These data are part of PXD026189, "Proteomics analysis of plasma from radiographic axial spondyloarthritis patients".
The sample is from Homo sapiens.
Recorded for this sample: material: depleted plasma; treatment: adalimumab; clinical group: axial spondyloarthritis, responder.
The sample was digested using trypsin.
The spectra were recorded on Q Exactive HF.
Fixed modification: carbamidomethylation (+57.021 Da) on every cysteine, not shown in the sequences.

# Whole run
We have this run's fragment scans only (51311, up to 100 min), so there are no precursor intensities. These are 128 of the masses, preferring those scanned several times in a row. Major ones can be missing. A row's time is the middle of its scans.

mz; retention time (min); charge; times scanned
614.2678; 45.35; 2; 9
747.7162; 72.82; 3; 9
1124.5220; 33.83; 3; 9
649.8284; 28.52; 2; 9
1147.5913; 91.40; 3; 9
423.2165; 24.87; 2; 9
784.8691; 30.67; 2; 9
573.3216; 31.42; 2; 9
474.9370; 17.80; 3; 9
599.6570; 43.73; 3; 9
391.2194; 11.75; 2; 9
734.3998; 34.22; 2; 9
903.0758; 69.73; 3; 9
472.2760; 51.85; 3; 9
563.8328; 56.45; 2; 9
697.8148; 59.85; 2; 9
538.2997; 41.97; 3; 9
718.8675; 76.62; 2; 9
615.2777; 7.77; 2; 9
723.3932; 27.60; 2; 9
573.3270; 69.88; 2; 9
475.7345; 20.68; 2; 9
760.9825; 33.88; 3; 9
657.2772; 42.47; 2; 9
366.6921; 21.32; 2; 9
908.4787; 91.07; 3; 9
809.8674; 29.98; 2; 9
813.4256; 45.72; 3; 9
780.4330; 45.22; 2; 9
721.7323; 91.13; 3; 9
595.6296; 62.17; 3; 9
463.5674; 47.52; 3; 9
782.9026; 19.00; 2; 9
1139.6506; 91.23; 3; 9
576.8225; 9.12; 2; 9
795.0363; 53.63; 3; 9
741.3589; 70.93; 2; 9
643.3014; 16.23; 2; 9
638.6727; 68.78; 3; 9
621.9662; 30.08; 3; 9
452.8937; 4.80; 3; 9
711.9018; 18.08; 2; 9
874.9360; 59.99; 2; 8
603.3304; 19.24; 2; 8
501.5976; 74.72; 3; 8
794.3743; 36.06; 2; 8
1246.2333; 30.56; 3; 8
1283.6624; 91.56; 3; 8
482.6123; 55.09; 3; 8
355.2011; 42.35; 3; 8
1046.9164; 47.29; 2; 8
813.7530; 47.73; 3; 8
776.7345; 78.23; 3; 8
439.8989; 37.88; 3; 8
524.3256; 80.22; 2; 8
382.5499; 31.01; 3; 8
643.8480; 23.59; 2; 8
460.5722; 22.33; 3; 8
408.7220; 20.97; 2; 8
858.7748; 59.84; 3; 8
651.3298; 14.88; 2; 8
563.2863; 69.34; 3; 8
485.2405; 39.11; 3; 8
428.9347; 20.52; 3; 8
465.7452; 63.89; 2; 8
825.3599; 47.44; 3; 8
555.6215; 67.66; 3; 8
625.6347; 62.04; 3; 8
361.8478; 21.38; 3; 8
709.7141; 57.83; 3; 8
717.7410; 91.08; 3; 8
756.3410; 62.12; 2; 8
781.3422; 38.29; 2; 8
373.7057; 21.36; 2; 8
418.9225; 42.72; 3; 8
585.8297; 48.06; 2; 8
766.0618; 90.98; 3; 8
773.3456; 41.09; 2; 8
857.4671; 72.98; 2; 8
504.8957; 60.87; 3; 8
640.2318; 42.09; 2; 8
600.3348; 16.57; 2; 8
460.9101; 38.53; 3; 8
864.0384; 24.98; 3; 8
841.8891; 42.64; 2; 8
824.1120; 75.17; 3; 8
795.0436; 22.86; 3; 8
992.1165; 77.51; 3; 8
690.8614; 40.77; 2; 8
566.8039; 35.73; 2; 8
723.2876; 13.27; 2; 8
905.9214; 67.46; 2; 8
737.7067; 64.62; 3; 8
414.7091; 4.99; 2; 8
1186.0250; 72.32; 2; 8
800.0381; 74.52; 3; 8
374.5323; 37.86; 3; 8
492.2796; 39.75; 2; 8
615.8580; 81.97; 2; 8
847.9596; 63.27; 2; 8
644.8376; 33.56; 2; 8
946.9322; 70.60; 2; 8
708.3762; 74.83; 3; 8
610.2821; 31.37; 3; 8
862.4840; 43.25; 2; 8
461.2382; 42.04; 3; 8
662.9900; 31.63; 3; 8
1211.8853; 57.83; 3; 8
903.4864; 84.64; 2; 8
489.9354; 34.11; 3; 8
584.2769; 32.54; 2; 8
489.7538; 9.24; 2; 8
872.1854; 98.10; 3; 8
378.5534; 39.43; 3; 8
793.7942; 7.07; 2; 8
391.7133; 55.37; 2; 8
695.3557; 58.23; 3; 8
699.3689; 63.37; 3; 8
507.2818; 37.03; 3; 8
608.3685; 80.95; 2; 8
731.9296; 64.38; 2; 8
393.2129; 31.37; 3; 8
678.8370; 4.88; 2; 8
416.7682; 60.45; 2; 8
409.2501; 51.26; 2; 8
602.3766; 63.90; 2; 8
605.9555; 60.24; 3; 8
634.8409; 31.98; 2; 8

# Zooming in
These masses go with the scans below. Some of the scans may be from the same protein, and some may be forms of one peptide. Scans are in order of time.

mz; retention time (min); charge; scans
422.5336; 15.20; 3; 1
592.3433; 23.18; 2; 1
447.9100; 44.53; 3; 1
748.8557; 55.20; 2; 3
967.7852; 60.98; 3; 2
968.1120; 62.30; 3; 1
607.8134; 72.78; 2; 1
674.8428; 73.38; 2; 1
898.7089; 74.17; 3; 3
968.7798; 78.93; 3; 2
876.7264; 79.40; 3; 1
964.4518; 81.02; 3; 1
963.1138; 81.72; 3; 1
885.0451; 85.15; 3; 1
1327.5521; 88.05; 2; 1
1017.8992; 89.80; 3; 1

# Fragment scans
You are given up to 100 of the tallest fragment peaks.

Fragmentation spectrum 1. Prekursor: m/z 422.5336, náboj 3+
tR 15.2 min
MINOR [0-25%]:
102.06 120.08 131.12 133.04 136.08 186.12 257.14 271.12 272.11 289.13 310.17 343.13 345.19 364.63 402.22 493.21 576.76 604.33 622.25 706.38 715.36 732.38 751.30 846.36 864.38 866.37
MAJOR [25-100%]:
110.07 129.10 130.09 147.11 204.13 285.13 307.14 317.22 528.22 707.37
Fragment matches:
147.11 → y1 +K
307.14 → y2 +C
493.21 → y4 +AD
622.25 → y5 +E
751.30 → y6 +E
864.38 → y7 +I
576.76 → y9^2 +CK
402.22 → b3 +LCK
129.10 → y1-H2O
130.09 → y1-NH3
289.13 → y2-H2O
846.36 → y7-H2O
102.06 → imm(E)
133.04 → imm(C(cam))
Best hit: LCKIEEADCK, probability 99%

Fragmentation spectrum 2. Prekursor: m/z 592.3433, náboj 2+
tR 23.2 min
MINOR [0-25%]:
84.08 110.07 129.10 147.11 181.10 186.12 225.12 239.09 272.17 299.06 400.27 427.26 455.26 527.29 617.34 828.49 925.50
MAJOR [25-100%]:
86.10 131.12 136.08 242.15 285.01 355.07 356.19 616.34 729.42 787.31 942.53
Fragment matches:
272.17 → y2 +PR
400.27 → y3 +K
616.34 → y5 +SE
729.42 → y6 +L
828.49 → y7 +V
942.53 → y8 +N
242.15 → b2 +IQ
356.19 → b3 +N
455.26 → b4 +V
925.50 → y8-NH3
527.29 → y9-NH3^2
225.12 → b2-NH3
427.26 → a4
84.08 → imm(K-NH3)
86.10 → imm(L/I)
Best hit: IQNVLSEKPR, probability 99%

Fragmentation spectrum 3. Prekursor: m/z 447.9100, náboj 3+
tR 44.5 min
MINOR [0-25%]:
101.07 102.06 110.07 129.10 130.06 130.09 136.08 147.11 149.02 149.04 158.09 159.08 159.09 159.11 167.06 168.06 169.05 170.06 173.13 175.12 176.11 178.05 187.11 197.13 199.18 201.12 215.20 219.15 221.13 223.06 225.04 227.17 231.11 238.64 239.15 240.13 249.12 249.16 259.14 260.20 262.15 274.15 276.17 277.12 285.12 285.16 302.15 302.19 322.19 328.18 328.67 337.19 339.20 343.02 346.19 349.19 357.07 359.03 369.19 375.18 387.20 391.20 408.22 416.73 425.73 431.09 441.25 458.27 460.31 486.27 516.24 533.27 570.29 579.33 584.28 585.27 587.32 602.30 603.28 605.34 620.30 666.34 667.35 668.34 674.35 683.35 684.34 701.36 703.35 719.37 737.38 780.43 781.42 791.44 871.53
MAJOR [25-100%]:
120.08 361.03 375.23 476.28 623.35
Fragment matches:
175.12 → y1 +R
276.17 → y2 +T
375.23 → y3 +V
476.28 → y4 +T
238.64 → y4^2
623.35 → y5 +F
533.27 → b4
620.30 → b5 +S
719.37 → b6 +V
158.09 → y1-NH3
259.14 → y2-NH3
458.27 → y4-H2O
605.34 → y5-H2O
791.44 → y7-H2O
239.15 → b2-H2O
240.13 → b2-NH3
120.08 → b2-H2O^2
387.20 → b3-NH3
516.24 → b4-NH3
602.30 → b5-H2O
603.28 → b5-NH3
701.36 → b6-H2O
101.07 → a1
159.11 → int. SV-CO
173.13 → int. TV-CO
187.11 → int. SV
201.12 → int. TV
221.13 → int. FT-CO
231.11 → int. FT-H2O
249.12 → int. FT
277.12 → int. FQ(deam)
Best hit: QKFQ(deam)SVFTVTR, probability 80%; alternatively Q(deam)KFQSVFTVTR, probability 15%
Same sequence; the site is what is uncertain.

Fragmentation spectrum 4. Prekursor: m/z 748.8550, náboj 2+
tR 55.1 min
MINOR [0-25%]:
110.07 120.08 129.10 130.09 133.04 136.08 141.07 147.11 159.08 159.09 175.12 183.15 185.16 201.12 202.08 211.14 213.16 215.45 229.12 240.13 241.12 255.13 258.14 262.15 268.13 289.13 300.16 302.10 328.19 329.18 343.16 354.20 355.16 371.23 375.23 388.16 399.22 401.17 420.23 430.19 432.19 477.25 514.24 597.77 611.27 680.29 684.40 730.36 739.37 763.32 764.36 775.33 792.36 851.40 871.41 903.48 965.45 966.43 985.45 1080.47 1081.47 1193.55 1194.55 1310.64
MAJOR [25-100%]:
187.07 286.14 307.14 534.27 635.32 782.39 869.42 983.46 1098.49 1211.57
Fragment matches:
147.11 → y1 +K
307.14 → y2 +C
420.23 → y3 +I
477.25 → y4 +G
534.27 → y5 +G
635.32 → y6 +T
782.39 → y7 +F
869.42 → y8 +S
983.46 → y9 +N
1098.49 → y10 +D
1211.57 → y11 +L
1310.64 → y12 +V
187.07 → b2 +GE
286.14 → b3 +V
399.22 → b4 +L
129.10 → y1-H2O
130.09 → y1-NH3
289.13 → y2-H2O
851.40 → y8-H2O
965.45 → y9-H2O
966.43 → y9-NH3
1080.47 → y10-H2O
1081.47 → y10-NH3
1193.55 → y11-H2O
1194.55 → y11-NH3
597.77 → y11-NH3^2
268.13 → b3-H2O
611.27 → b6-NH3
159.08 → a2
258.14 → a3
371.23 → a4
185.16 → int. VL-CO
201.12 → int. EV-CO
202.08 → int. NS
213.16 → int. VL
229.12 → int. EV
328.19 → int. VLD
329.18 → int. TGGI
343.16 → int. LDN
388.16 → int. GGIC
430.19 → int. LDNS
120.08 → imm(F)
133.04 → imm(C(cam))
Best hit: GEVLDNSFTGGICK, probability 99%

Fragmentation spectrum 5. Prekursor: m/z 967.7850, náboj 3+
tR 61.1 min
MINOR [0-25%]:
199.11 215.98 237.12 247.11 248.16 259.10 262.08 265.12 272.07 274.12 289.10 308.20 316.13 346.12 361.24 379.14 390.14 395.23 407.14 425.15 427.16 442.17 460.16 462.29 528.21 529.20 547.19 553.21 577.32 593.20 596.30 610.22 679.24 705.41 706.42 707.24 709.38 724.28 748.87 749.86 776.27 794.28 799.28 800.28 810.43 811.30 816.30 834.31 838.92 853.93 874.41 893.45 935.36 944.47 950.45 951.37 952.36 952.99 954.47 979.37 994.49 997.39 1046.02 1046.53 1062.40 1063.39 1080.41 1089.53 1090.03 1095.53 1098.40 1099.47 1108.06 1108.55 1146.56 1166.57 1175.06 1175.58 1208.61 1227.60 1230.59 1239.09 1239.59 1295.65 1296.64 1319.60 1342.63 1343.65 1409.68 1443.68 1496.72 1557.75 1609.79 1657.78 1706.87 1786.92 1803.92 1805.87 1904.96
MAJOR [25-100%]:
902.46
Fragment matches:
248.16 → y2 +TK
361.24 → y3 +L
462.29 → y4 +T
577.32 → y5 +D
705.41 → y6 +K
994.49 → y8 +CE
1095.53 → y9 +T
1208.61 → y10 +L
1295.65 → y11 +S
1409.68 → y12 +N
1496.72 → y13 +S
748.87 → y13^2
1609.79 → y14 +I
1706.87 → y15 +P
853.93 → y15^2
1803.92 → y16 +P
902.46 → y16^2
1904.96 → y17 +T
952.99 → y17^2
1046.02 → y18^2 +W
1089.53 → y19^2 +S
1146.56 → y20^2 +N
1175.06 → y21^2 +G
1239.09 → y22^2 +Q
265.12 → b2 +YT
425.15 → b3 +C
553.21 → b4 +Q
610.22 → b5 +G
724.28 → b6 +N
811.30 → b7 +S
997.39 → b8 +W
596.30 → y10-NH3^2
893.45 → y16-H2O^2
944.47 → y17-NH3^2
1166.57 → y21-NH3^2
1230.59 → y22-NH3^2
247.11 → b2-H2O
407.14 → b3-H2O
593.20 → b5-NH3
707.24 → b6-NH3
794.28 → b7-NH3
979.37 → b8-H2O
1080.41 → b9-H2O
237.12 → a2
199.11 → int. TP
259.10 → int. GNS
262.08 → int. TC
274.12 → int. SW
289.10 → int. CQ
308.20 → int. PPI
346.12 → int. CQG
390.14 → int. TCQ
395.23 → int. PPIS
460.16 → int. CQGN
1239.59 → y22^2 isotope
Best hit: YTCQGNSWTPPISNSLTCEKDTLTK, probability 99%

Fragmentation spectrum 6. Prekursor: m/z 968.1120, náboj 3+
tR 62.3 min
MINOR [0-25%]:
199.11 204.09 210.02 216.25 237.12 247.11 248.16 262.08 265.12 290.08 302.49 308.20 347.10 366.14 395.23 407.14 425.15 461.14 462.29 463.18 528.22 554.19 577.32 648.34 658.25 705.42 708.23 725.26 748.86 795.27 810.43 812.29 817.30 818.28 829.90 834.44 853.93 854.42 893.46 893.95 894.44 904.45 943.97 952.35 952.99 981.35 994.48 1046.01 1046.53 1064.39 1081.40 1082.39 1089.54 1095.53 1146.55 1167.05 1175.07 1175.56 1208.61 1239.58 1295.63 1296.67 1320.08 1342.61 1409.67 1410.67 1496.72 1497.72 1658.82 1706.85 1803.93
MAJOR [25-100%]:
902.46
Relative to scan 5, this peptide measures about 0.98 Da heavier. The peaks in common include scan 5's y15^2, y16, y16^2, y17^2, y18^2, y19^2, y20^2 and y21^2. Moved by the same mass, divided by the ion's charge: that scan's b4 to 554.19, b6 to 725.26, b7 to 812.29, y22^2 to 1239.58.
Fragment matches:
248.16 → y2 +TK
462.29 → y4 +TL
577.32 → y5 +D
705.42 → y6 +K
834.44 → y7 +E
994.48 → y8 +C
1095.53 → y9 +T
1208.61 → y10 +L
1295.63 → y11 +S
648.34 → y11^2
1409.67 → y12 +N
1496.72 → y13 +S
748.86 → y13^2
1706.85 → y15 +PI
853.93 → y15^2
1803.93 → y16 +P
902.46 → y16^2
952.99 → y17^2 +T
1046.01 → y18^2 +W
1089.54 → y19^2 +S
1146.55 → y20^2 +N
1175.07 → y21^2 +G
1239.58 → y22^2 +Q(deam)
265.12 → b2 +YT
425.15 → b3 +C
554.19 → b4 +Q(deam)
725.26 → b6 +GN
812.29 → b7 +S
893.46 → y16-H2O^2
893.95 → y16-NH3^2
943.97 → y17-H2O^2
247.11 → b2-H2O
407.14 → b3-H2O
708.23 → b6-NH3
795.27 → b7-NH3
981.35 → b8-NH3
1081.40 → b9-H2O
1082.39 → b9-NH3
237.12 → a2
199.11 → int. TP
262.08 → int. TC
290.08 → int. CQ(deam)
308.20 → int. PPI
347.10 → int. CQ(deam)G
395.23 → int. PPIS
854.42 → y15^2 isotope
1410.67 → y12 isotope
1497.72 → y13 isotope
Best hit: YTCQ(deam)GNSWTPPISNSLTCEKDTLTK, probability 95%

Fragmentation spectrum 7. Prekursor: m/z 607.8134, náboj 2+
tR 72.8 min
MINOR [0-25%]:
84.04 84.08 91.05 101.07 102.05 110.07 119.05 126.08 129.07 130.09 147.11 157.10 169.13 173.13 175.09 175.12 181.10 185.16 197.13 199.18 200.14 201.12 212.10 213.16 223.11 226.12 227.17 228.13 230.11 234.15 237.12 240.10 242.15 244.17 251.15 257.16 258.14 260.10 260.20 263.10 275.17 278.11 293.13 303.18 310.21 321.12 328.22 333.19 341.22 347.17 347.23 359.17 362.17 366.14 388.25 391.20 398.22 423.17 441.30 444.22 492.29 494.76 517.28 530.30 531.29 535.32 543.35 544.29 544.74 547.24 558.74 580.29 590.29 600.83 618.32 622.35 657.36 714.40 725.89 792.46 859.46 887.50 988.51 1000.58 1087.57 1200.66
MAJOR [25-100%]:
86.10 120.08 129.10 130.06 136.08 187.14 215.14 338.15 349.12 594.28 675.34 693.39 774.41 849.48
Fragment matches:
147.11 → y1 +K
275.17 → y2 +Q
388.25 → y3 +L
535.32 → y4 +F
622.35 → y5 +S
693.39 → y6 +A
792.46 → y7 +V
849.48 → y8 +G
366.14 → b2 +YW(ox)
423.17 → b3 +G
129.10 → y1-H2O
130.09 → y1-NH3
257.16 → y2-H2O
258.14 → y2-NH3
517.28 → y9-H2O^2
338.15 → a2
228.13 → int. GVA
359.17 → int. W(ox)GV
84.04 → imm(Q-NH3)
84.08 → imm(K-NH3)
86.10 → imm(L/I)
101.07 → imm(Q)
120.08 → imm(F)
136.08 → imm(Y)
Best hit: YW(ox)GVASFLQK, probability 75%

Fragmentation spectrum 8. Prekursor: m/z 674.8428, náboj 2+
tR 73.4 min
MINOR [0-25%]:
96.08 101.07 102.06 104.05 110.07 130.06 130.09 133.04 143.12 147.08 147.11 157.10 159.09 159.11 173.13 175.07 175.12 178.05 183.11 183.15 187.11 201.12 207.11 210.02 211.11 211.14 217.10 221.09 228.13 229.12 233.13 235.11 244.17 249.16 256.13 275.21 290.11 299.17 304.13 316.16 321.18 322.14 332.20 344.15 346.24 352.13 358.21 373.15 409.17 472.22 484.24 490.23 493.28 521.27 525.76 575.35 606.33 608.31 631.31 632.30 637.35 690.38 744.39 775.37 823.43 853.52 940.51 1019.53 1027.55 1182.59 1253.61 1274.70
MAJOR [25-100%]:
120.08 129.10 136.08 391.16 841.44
Fragment matches:
147.11 → y1 +K
321.18 → y3 +SS
484.24 → y4 +Y
631.31 → y5 +F
744.39 → y6 +I
841.44 → y7 +P
940.51 → y8 +V
1027.55 → y9 +S
175.07 → b2 +SS
322.14 → b3 +F
409.17 → b4 +S
129.10 → y1-H2O
130.09 → y1-NH3
823.43 → y7-H2O
304.13 → b3-H2O
391.16 → b4-H2O
490.23 → b5-H2O
147.08 → a2
159.11 → int. SV-CO
183.15 → int. PI-CO
187.11 → int. SV
207.11 → int. SF-CO
211.14 → int. PI
217.10 → int. SF-H2O
235.11 → int. SF
358.21 → int. PIF
608.31 → int. PIFYS
120.08 → imm(F)
136.08 → imm(Y)
Best hit: SSFSVPIFYSSK, probability 99%

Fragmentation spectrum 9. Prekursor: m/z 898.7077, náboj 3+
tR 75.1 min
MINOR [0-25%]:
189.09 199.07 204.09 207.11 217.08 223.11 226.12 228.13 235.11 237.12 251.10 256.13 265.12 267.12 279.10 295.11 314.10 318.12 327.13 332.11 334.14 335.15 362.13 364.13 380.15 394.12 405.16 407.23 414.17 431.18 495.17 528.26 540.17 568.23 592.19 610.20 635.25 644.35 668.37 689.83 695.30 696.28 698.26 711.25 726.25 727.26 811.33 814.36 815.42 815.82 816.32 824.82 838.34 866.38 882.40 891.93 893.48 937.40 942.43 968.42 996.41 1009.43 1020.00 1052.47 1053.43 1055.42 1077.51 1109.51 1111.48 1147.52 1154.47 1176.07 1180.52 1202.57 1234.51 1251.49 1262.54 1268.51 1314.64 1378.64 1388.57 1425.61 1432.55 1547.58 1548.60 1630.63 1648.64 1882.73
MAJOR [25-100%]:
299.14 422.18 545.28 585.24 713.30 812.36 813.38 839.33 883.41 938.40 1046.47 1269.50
Fragment matches:
335.15 → y2 +CR
422.18 → y3 +S
585.24 → y4 +Y
713.30 → y5 +Q
812.36 → y6 +V
883.41 → y7 +A
1046.47 → y8 +Y
1147.52 → y9 +T
1262.54 → y10 +D
1425.61 → y11 +Y
540.17 → b5
726.25 → b6 +W
839.33 → b7 +I
938.40 → b8 +V
1053.43 → b9 +D
1154.47 → b10 +T
1269.50 → b11 +D
635.25 → b11^2
1432.55 → b12 +Y
1547.58 → b13 +D
1648.64 → b14 +T
824.82 → b14^2
1882.73 → b16 +YA
318.12 → y2-NH3
405.16 → y3-NH3
568.23 → y4-NH3
695.30 → y5-H2O
696.28 → y5-NH3
866.38 → y7-NH3
1251.49 → b11-H2O
1630.63 → b14-H2O
815.82 → b14-H2O^2
816.32 → b14-NH3^2
698.26 → a6
189.09 → int. DT-CO
199.07 → int. DT-H2O
207.11 → int. YA-CO
217.08 → int. DT
223.11 → int. YS-CO
228.13 → int. VQ
235.11 → int. YA
237.12 → int. TY-CO
251.10 → int. YS
265.12 → int. TY
279.10 → int. DY
314.10 → int. DTD-H2O
332.11 → int. DTD
362.13 → int. TDY-H2O
380.15 → int. TDY
394.12 → int. DYD
431.18 → int. VDTD
495.17 → int. DTDY
Best hit: GN(deam)DDHWIVDTDYDTYAVQYSCR, probability 95%

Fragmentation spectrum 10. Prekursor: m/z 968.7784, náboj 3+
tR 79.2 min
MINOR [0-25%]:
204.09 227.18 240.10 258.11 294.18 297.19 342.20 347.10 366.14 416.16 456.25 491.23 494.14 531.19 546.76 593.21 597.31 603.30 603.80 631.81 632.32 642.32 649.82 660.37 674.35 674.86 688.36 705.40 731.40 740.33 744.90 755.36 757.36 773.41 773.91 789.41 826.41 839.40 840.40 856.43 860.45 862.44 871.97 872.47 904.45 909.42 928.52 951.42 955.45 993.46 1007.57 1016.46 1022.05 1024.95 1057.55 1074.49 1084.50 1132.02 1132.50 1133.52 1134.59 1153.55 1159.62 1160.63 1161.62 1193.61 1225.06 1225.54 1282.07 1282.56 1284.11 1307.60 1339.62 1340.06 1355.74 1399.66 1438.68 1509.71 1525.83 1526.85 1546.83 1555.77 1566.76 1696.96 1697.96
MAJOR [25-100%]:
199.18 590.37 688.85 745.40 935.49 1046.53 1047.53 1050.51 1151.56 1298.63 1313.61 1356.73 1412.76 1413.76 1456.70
Fragment matches:
294.18 → y2 +FK
590.37 → y5 +PAK
705.40 → y6 +D
935.49 → y8 +TE
1050.51 → y9 +D
1151.56 → y10 +T
1298.63 → y11 +F
649.82 → y11^2
1399.66 → y12 +T
1456.70 → y13 +G
1555.77 → y14 +V
909.42 → y16^2 +DM(ox)
1024.95 → y18^2 +CA
1074.49 → y19^2 +V
1132.02 → y20^2 +D
1225.06 → y21^2 +W
1282.07 → y22^2 +N
227.18 → b2 +LL
342.20 → b3 +N(deam)
456.25 → b4 +N
642.32 → b5 +W
757.36 → b6 +D
856.43 → b7 +V
1016.46 → b8 +C
688.36 → y6-NH3
1438.68 → y13-H2O
740.33 → b6-NH3
839.40 → b7-NH3
199.18 → a2
297.19 → int. PAK
347.10 → int. CAD
416.16 → int. N(deam)NW
494.14 → int. CADM(ox)
531.19 → int. N(deam)NWD
Best hit: LLN(deam)NWDVCADM(ox)VGTFTDTEDPAKFK, probability 85%; alternatively LLNN(deam)WDVCADM(ox)VGTFTDTEDPAKFK, probability 15%
Same sequence; the site is what is uncertain.

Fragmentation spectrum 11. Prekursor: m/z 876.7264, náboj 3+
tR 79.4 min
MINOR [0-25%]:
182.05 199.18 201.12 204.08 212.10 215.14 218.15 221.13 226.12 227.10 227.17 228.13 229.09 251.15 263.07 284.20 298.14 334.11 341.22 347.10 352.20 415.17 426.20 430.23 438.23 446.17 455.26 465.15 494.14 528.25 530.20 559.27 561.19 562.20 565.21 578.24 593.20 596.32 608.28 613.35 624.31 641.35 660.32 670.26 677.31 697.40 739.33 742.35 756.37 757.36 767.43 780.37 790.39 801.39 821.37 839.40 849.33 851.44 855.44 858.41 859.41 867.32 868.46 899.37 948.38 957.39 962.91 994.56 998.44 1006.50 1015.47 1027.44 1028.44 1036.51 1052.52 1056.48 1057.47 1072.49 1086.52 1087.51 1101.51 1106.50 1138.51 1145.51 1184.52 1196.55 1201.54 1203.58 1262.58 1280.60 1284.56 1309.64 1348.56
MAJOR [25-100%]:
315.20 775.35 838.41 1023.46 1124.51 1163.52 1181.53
Fragment matches:
218.15 → y2 +AK
315.20 → y3 +P
430.23 → y4 +D
559.27 → y5 +E
660.32 → y6 +T
775.35 → y7 +D
1023.46 → y9 +FT
1124.51 → y10 +T
1181.53 → y11 +G
1280.60 → y12 +V
227.17 → b2 +LL
341.22 → b3 +N
455.26 → b4 +N
641.35 → b5 +W
756.37 → b6 +D
855.44 → b7 +V
1015.47 → b8 +C
1086.52 → b9 +A
1201.54 → b10 +D
1348.56 → b11 +M(ox)
201.12 → y2-NH3
1106.50 → y10-H2O
1163.52 → y11-H2O
1262.58 → y12-H2O
438.23 → b4-NH3
624.31 → b5-NH3
739.33 → b6-NH3
838.41 → b7-NH3
998.44 → b8-NH3
1184.52 → b10-NH3
1284.56 → b11-CH4SO
199.18 → a2
613.35 → a5
228.13 → int. LN
229.09 → int. NN
263.07 → int. DM(ox)
334.11 → int. ADM(ox)
347.10 → int. CAD
415.17 → int. NNW
446.17 → int. DVCA
494.14 → int. CADM(ox)
528.25 → int. LNNW
530.20 → int. NNWD
Best hit: LLNNWDVCADM(ox)VGTFTDTEDPAK, probability 99%

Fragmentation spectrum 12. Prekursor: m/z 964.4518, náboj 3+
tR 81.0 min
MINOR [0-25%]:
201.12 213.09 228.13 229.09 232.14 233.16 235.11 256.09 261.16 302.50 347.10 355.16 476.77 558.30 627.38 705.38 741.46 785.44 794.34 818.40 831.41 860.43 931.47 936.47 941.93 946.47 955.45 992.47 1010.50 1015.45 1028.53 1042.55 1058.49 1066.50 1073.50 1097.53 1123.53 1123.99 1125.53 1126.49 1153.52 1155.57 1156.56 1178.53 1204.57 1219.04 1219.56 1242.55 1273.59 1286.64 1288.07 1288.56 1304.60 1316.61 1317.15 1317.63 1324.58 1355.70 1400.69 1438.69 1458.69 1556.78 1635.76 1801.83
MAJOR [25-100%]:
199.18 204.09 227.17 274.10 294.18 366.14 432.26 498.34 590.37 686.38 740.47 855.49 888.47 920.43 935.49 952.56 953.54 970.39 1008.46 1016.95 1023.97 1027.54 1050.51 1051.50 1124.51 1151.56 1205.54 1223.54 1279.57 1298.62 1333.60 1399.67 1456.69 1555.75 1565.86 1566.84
Compared with scan 10, this peptide measures about 12.98 Da lighter. The peaks in common include that scan's y6, y8, y9, y10, y11, y12, y13 and y14.
Fragment matches:
294.18 → y2 +FK
590.37 → y5 +PAK
705.38 → y6 +D
935.49 → y8 +TE
1050.51 → y9 +D
1151.56 → y10 +T
1298.62 → y11 +F
1399.67 → y12 +T
1456.69 → y13 +G
1555.75 → y14 +V
1801.83 → y16 +DM
1016.95 → y18^2 +CA
1066.50 → y19^2 +V
1123.99 → y20^2 +D
1219.04 → y21^2 +W(kyn)
227.17 → b2 +LL
1205.54 → b10
1438.69 → y13-H2O
1324.58 → y23-NH3^2
199.18 → a2
347.10 → int. CAD
Best hit: LLNNW(kyn)DVCADMVGTFTDTEDPAKFK, probability 90%

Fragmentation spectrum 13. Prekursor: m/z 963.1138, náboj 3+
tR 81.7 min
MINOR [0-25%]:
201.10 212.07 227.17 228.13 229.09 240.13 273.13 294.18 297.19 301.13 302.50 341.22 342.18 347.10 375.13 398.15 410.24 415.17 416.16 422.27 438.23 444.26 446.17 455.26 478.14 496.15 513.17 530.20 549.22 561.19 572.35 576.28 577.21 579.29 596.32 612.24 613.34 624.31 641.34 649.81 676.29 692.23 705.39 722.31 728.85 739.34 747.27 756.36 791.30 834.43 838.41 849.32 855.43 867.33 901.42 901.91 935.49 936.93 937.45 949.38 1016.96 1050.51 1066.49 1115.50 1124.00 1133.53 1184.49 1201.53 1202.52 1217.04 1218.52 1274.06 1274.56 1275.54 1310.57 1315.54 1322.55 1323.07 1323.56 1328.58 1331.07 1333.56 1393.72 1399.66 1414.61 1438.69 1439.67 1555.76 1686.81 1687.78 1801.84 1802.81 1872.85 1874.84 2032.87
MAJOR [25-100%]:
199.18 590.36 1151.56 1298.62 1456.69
Against scan 12, the neutral mass is about 4.01 Da lighter. Recurring here: scan 12's y11, y12, y13, y14, y16, y18^2, y19^2 and y20^2. Shifted by that mass, divided by the ion's charge: scan 12's b10 to 1201.53, y21^2 to 1217.04.
Fragment matches:
294.18 → y2 +FK
422.27 → y3 +K
590.36 → y5 +PA
705.39 → y6 +D
834.43 → y7 +E
935.49 → y8 +T
1050.51 → y9 +D
1151.56 → y10 +T
576.28 → y10^2
1298.62 → y11 +F
649.81 → y11^2
1399.66 → y12 +T
1456.69 → y13 +G
728.85 → y13^2
1555.76 → y14 +V
1686.81 → y15 +M
1801.84 → y16 +D
901.42 → y16^2
1872.85 → y17 +A
936.93 → y17^2
2032.87 → y18 +C
1016.96 → y18^2
1066.49 → y19^2 +V
1124.00 → y20^2 +D
1217.04 → y21^2 +W
1274.06 → y22^2 +N
1331.07 → y23^2 +N
227.17 → b2 +LL
341.22 → b3 +N
455.26 → b4 +N
641.34 → b5 +W
756.36 → b6 +D
855.43 → b7 +V
1201.53 → b10 +CAD
1133.53 → y10-H2O
1438.69 → y13-H2O
1439.67 → y13-NH3
1115.50 → y20-NH3^2
1322.55 → y23-NH3^2
438.23 → b4-NH3
624.31 → b5-NH3
739.34 → b6-NH3
838.41 → b7-NH3
1184.49 → b10-NH3
1315.54 → b11-NH3
1414.61 → b12-NH3
199.18 → a2
613.34 → a5
201.10 → int. NN-CO
228.13 → int. LN
229.09 → int. NN
273.13 → int. NW-CO
297.19 → int. PAK
301.13 → int. NW
342.18 → int. LNN
347.10 → int. CAD
375.13 → int. DVC
415.17 → int. NNW
416.16 → int. NWD
444.26 → int. PAKF
446.17 → int. DVCA
478.14 → int. CADM
530.20 → int. NNWD
1274.56 → y22^2 isotope
Best hit: LLNNWDVCADMVGTFTDTEDPAKFK, probability 99%

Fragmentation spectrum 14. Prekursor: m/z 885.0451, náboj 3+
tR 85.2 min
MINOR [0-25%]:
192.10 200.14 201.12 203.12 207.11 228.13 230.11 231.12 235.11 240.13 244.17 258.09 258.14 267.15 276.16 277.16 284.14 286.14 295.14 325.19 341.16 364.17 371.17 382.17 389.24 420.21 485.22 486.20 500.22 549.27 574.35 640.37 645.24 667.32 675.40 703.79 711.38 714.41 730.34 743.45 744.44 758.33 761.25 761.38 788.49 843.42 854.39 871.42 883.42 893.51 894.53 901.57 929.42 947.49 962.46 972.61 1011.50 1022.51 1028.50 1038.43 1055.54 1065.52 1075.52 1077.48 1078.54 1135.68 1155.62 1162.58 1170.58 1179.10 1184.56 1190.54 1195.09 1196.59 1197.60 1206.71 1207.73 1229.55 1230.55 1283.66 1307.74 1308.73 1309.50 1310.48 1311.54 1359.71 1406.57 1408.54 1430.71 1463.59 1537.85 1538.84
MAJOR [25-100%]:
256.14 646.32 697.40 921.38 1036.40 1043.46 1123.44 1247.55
Fragment matches:
276.16 → y2 +EK
389.24 → y3 +I
549.27 → y4 +C
646.32 → y5 +P
921.38 → y7 +CD
1036.40 → y8 +D
1123.44 → y9 +S
1406.57 → y11 +PW
703.79 → y11^2
1463.59 → y12 +G
258.09 → b2 +CP
371.17 → b3 +I
485.22 → b4 +N
645.24 → b5 +C
758.33 → b6 +L
871.42 → b7 +L
1043.46 → b9 +GD
1190.54 → b10 +F
1247.55 → b11 +G
258.14 → y2-H2O
854.39 → b7-NH3
1229.55 → b11-H2O
730.34 → a6
843.42 → a7
200.14 → int. IN-CO
228.13 → int. IN
256.14 → int. PW-CO
284.14 → int. PW
286.14 → int. LGD
325.19 → int. PIN
341.16 → int. GPW
486.20 → int. DPCI
500.22 → int. PCIE
761.25 → int. PWSDCD
1230.55 → b11-H2O isotope
Best hit: CPINCLLGDFGPWSDCDPCIEK, probability 99%
Apparently also in the isolation window: MVETTAYALLTSLNLK (2+, m/z 884.49): b2 231.12, y5 574.35, y6 675.40, y7 788.49, y8 901.57, y9 972.61, y11 1206.71, y14 1537.85

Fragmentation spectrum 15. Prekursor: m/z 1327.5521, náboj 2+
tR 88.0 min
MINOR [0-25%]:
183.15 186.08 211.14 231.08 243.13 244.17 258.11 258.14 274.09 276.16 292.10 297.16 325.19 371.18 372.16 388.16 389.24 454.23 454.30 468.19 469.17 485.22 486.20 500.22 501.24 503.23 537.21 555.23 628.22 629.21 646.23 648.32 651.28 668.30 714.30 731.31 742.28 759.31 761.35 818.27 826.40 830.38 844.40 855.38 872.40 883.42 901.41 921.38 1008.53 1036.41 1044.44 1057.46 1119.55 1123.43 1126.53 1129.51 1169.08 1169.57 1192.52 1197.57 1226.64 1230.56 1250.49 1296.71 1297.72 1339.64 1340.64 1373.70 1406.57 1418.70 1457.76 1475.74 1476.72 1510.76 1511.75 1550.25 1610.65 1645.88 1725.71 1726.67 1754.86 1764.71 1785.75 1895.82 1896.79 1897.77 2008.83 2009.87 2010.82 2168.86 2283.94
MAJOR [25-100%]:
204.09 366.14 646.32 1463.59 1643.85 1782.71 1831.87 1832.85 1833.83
Relative to scan 14, the neutral mass is about 0.98 Da heavier. Recurring here: that scan's y2, y3, y5, y7, y8, y9, y11 and y12. Moved by the same mass: that scan's b4 to 486.20, b5 to 646.23, b6 to 759.31, b7 to 872.40, b9 to 1044.44.
Fragment matches:
276.16 → y2 +EK
389.24 → y3 +I
646.32 → y5 +PC
761.35 → y6 +D
921.38 → y7 +C
1036.41 → y8 +D
1123.43 → y9 +S
1406.57 → y11 +PW
1463.59 → y12 +G
1610.65 → y13 +F
1725.71 → y14 +D
1782.71 → y15 +G
2283.94 → y19
486.20 → b4
646.23 → b5 +C
759.31 → b6 +L
872.40 → b7 +L
1044.44 → b9 +GD
258.14 → y2-H2O
1764.71 → y15-H2O
468.19 → b4-H2O
469.17 → b4-NH3
628.22 → b5-H2O
629.21 → b5-NH3
742.28 → b6-NH3
855.38 → b7-NH3
844.40 → a7
Best hit: CPIN(deam)CLLGDFGPWSDCDPCIEK, probability 90%

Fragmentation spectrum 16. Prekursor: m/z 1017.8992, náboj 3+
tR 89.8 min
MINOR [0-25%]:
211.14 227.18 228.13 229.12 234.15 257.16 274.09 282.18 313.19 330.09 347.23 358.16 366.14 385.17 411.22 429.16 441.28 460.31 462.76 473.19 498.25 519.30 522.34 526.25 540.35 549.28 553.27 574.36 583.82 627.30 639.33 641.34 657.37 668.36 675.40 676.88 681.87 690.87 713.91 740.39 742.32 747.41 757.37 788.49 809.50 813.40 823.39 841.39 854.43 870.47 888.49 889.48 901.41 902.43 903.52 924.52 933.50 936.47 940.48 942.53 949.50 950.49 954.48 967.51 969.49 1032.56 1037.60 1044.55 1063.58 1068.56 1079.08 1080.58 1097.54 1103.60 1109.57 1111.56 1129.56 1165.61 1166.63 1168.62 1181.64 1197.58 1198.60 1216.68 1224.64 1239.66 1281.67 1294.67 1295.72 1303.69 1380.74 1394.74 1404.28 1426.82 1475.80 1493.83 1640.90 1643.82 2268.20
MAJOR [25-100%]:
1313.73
Fragment matches: no ion series assigned
Best hit: unassigned

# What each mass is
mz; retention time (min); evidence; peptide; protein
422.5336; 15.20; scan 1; LCKIEEADCK; C6
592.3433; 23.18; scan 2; IQNVLSEKPR; PON3
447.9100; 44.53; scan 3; QKFQ(deam)SVFTVTR (site uncertain); C1QC
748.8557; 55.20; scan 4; GEVLDNSFTGGICK; C6
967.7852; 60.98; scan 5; YTCQGNSWTPPISNSLTCEKDTLTK; C6
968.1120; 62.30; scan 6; YTCQ(deam)GNSWTPPISNSLTCEKDTLTK; C6
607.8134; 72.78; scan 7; YW(ox)GVASFLQK (uncertain); RBP4, if the peptide is right
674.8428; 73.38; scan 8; SSFSVPIFYSSK; C6
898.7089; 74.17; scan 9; GN(deam)DDHWIVDTDYDTYAVQYSCR; RBP4
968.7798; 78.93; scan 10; LLN(deam)NWDVCADM(ox)VGTFTDTEDPAKFK (site uncertain); RBP4
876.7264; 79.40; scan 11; LLNNWDVCADM(ox)VGTFTDTEDPAK; RBP4
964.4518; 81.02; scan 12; LLNNW(kyn)DVCADMVGTFTDTEDPAKFK; RBP4
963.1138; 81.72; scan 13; LLNNWDVCADMVGTFTDTEDPAKFK; RBP4
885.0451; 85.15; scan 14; CPINCLLGDFGPWSDCDPCIEK; C6
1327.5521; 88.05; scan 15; CPIN(deam)CLLGDFGPWSDCDPCIEK; C6
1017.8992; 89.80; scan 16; no label; -

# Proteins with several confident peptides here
- Scans 1, 4, 5, 6, 8, 14 and 15: 5 peptides of Complement component C6 (C6, P13671). These scans cover residues 78-99, 132-141, 206-219, 277-288 and 744-768 of its 934 residues.
- Scans 9, 10, 11, 12 and 13: 3 peptides of Retinol-binding protein 4 (RBP4, P02753). These scans cover residues 81-105 and 118-139 of its 201 residues. Scan 7 may belong here too.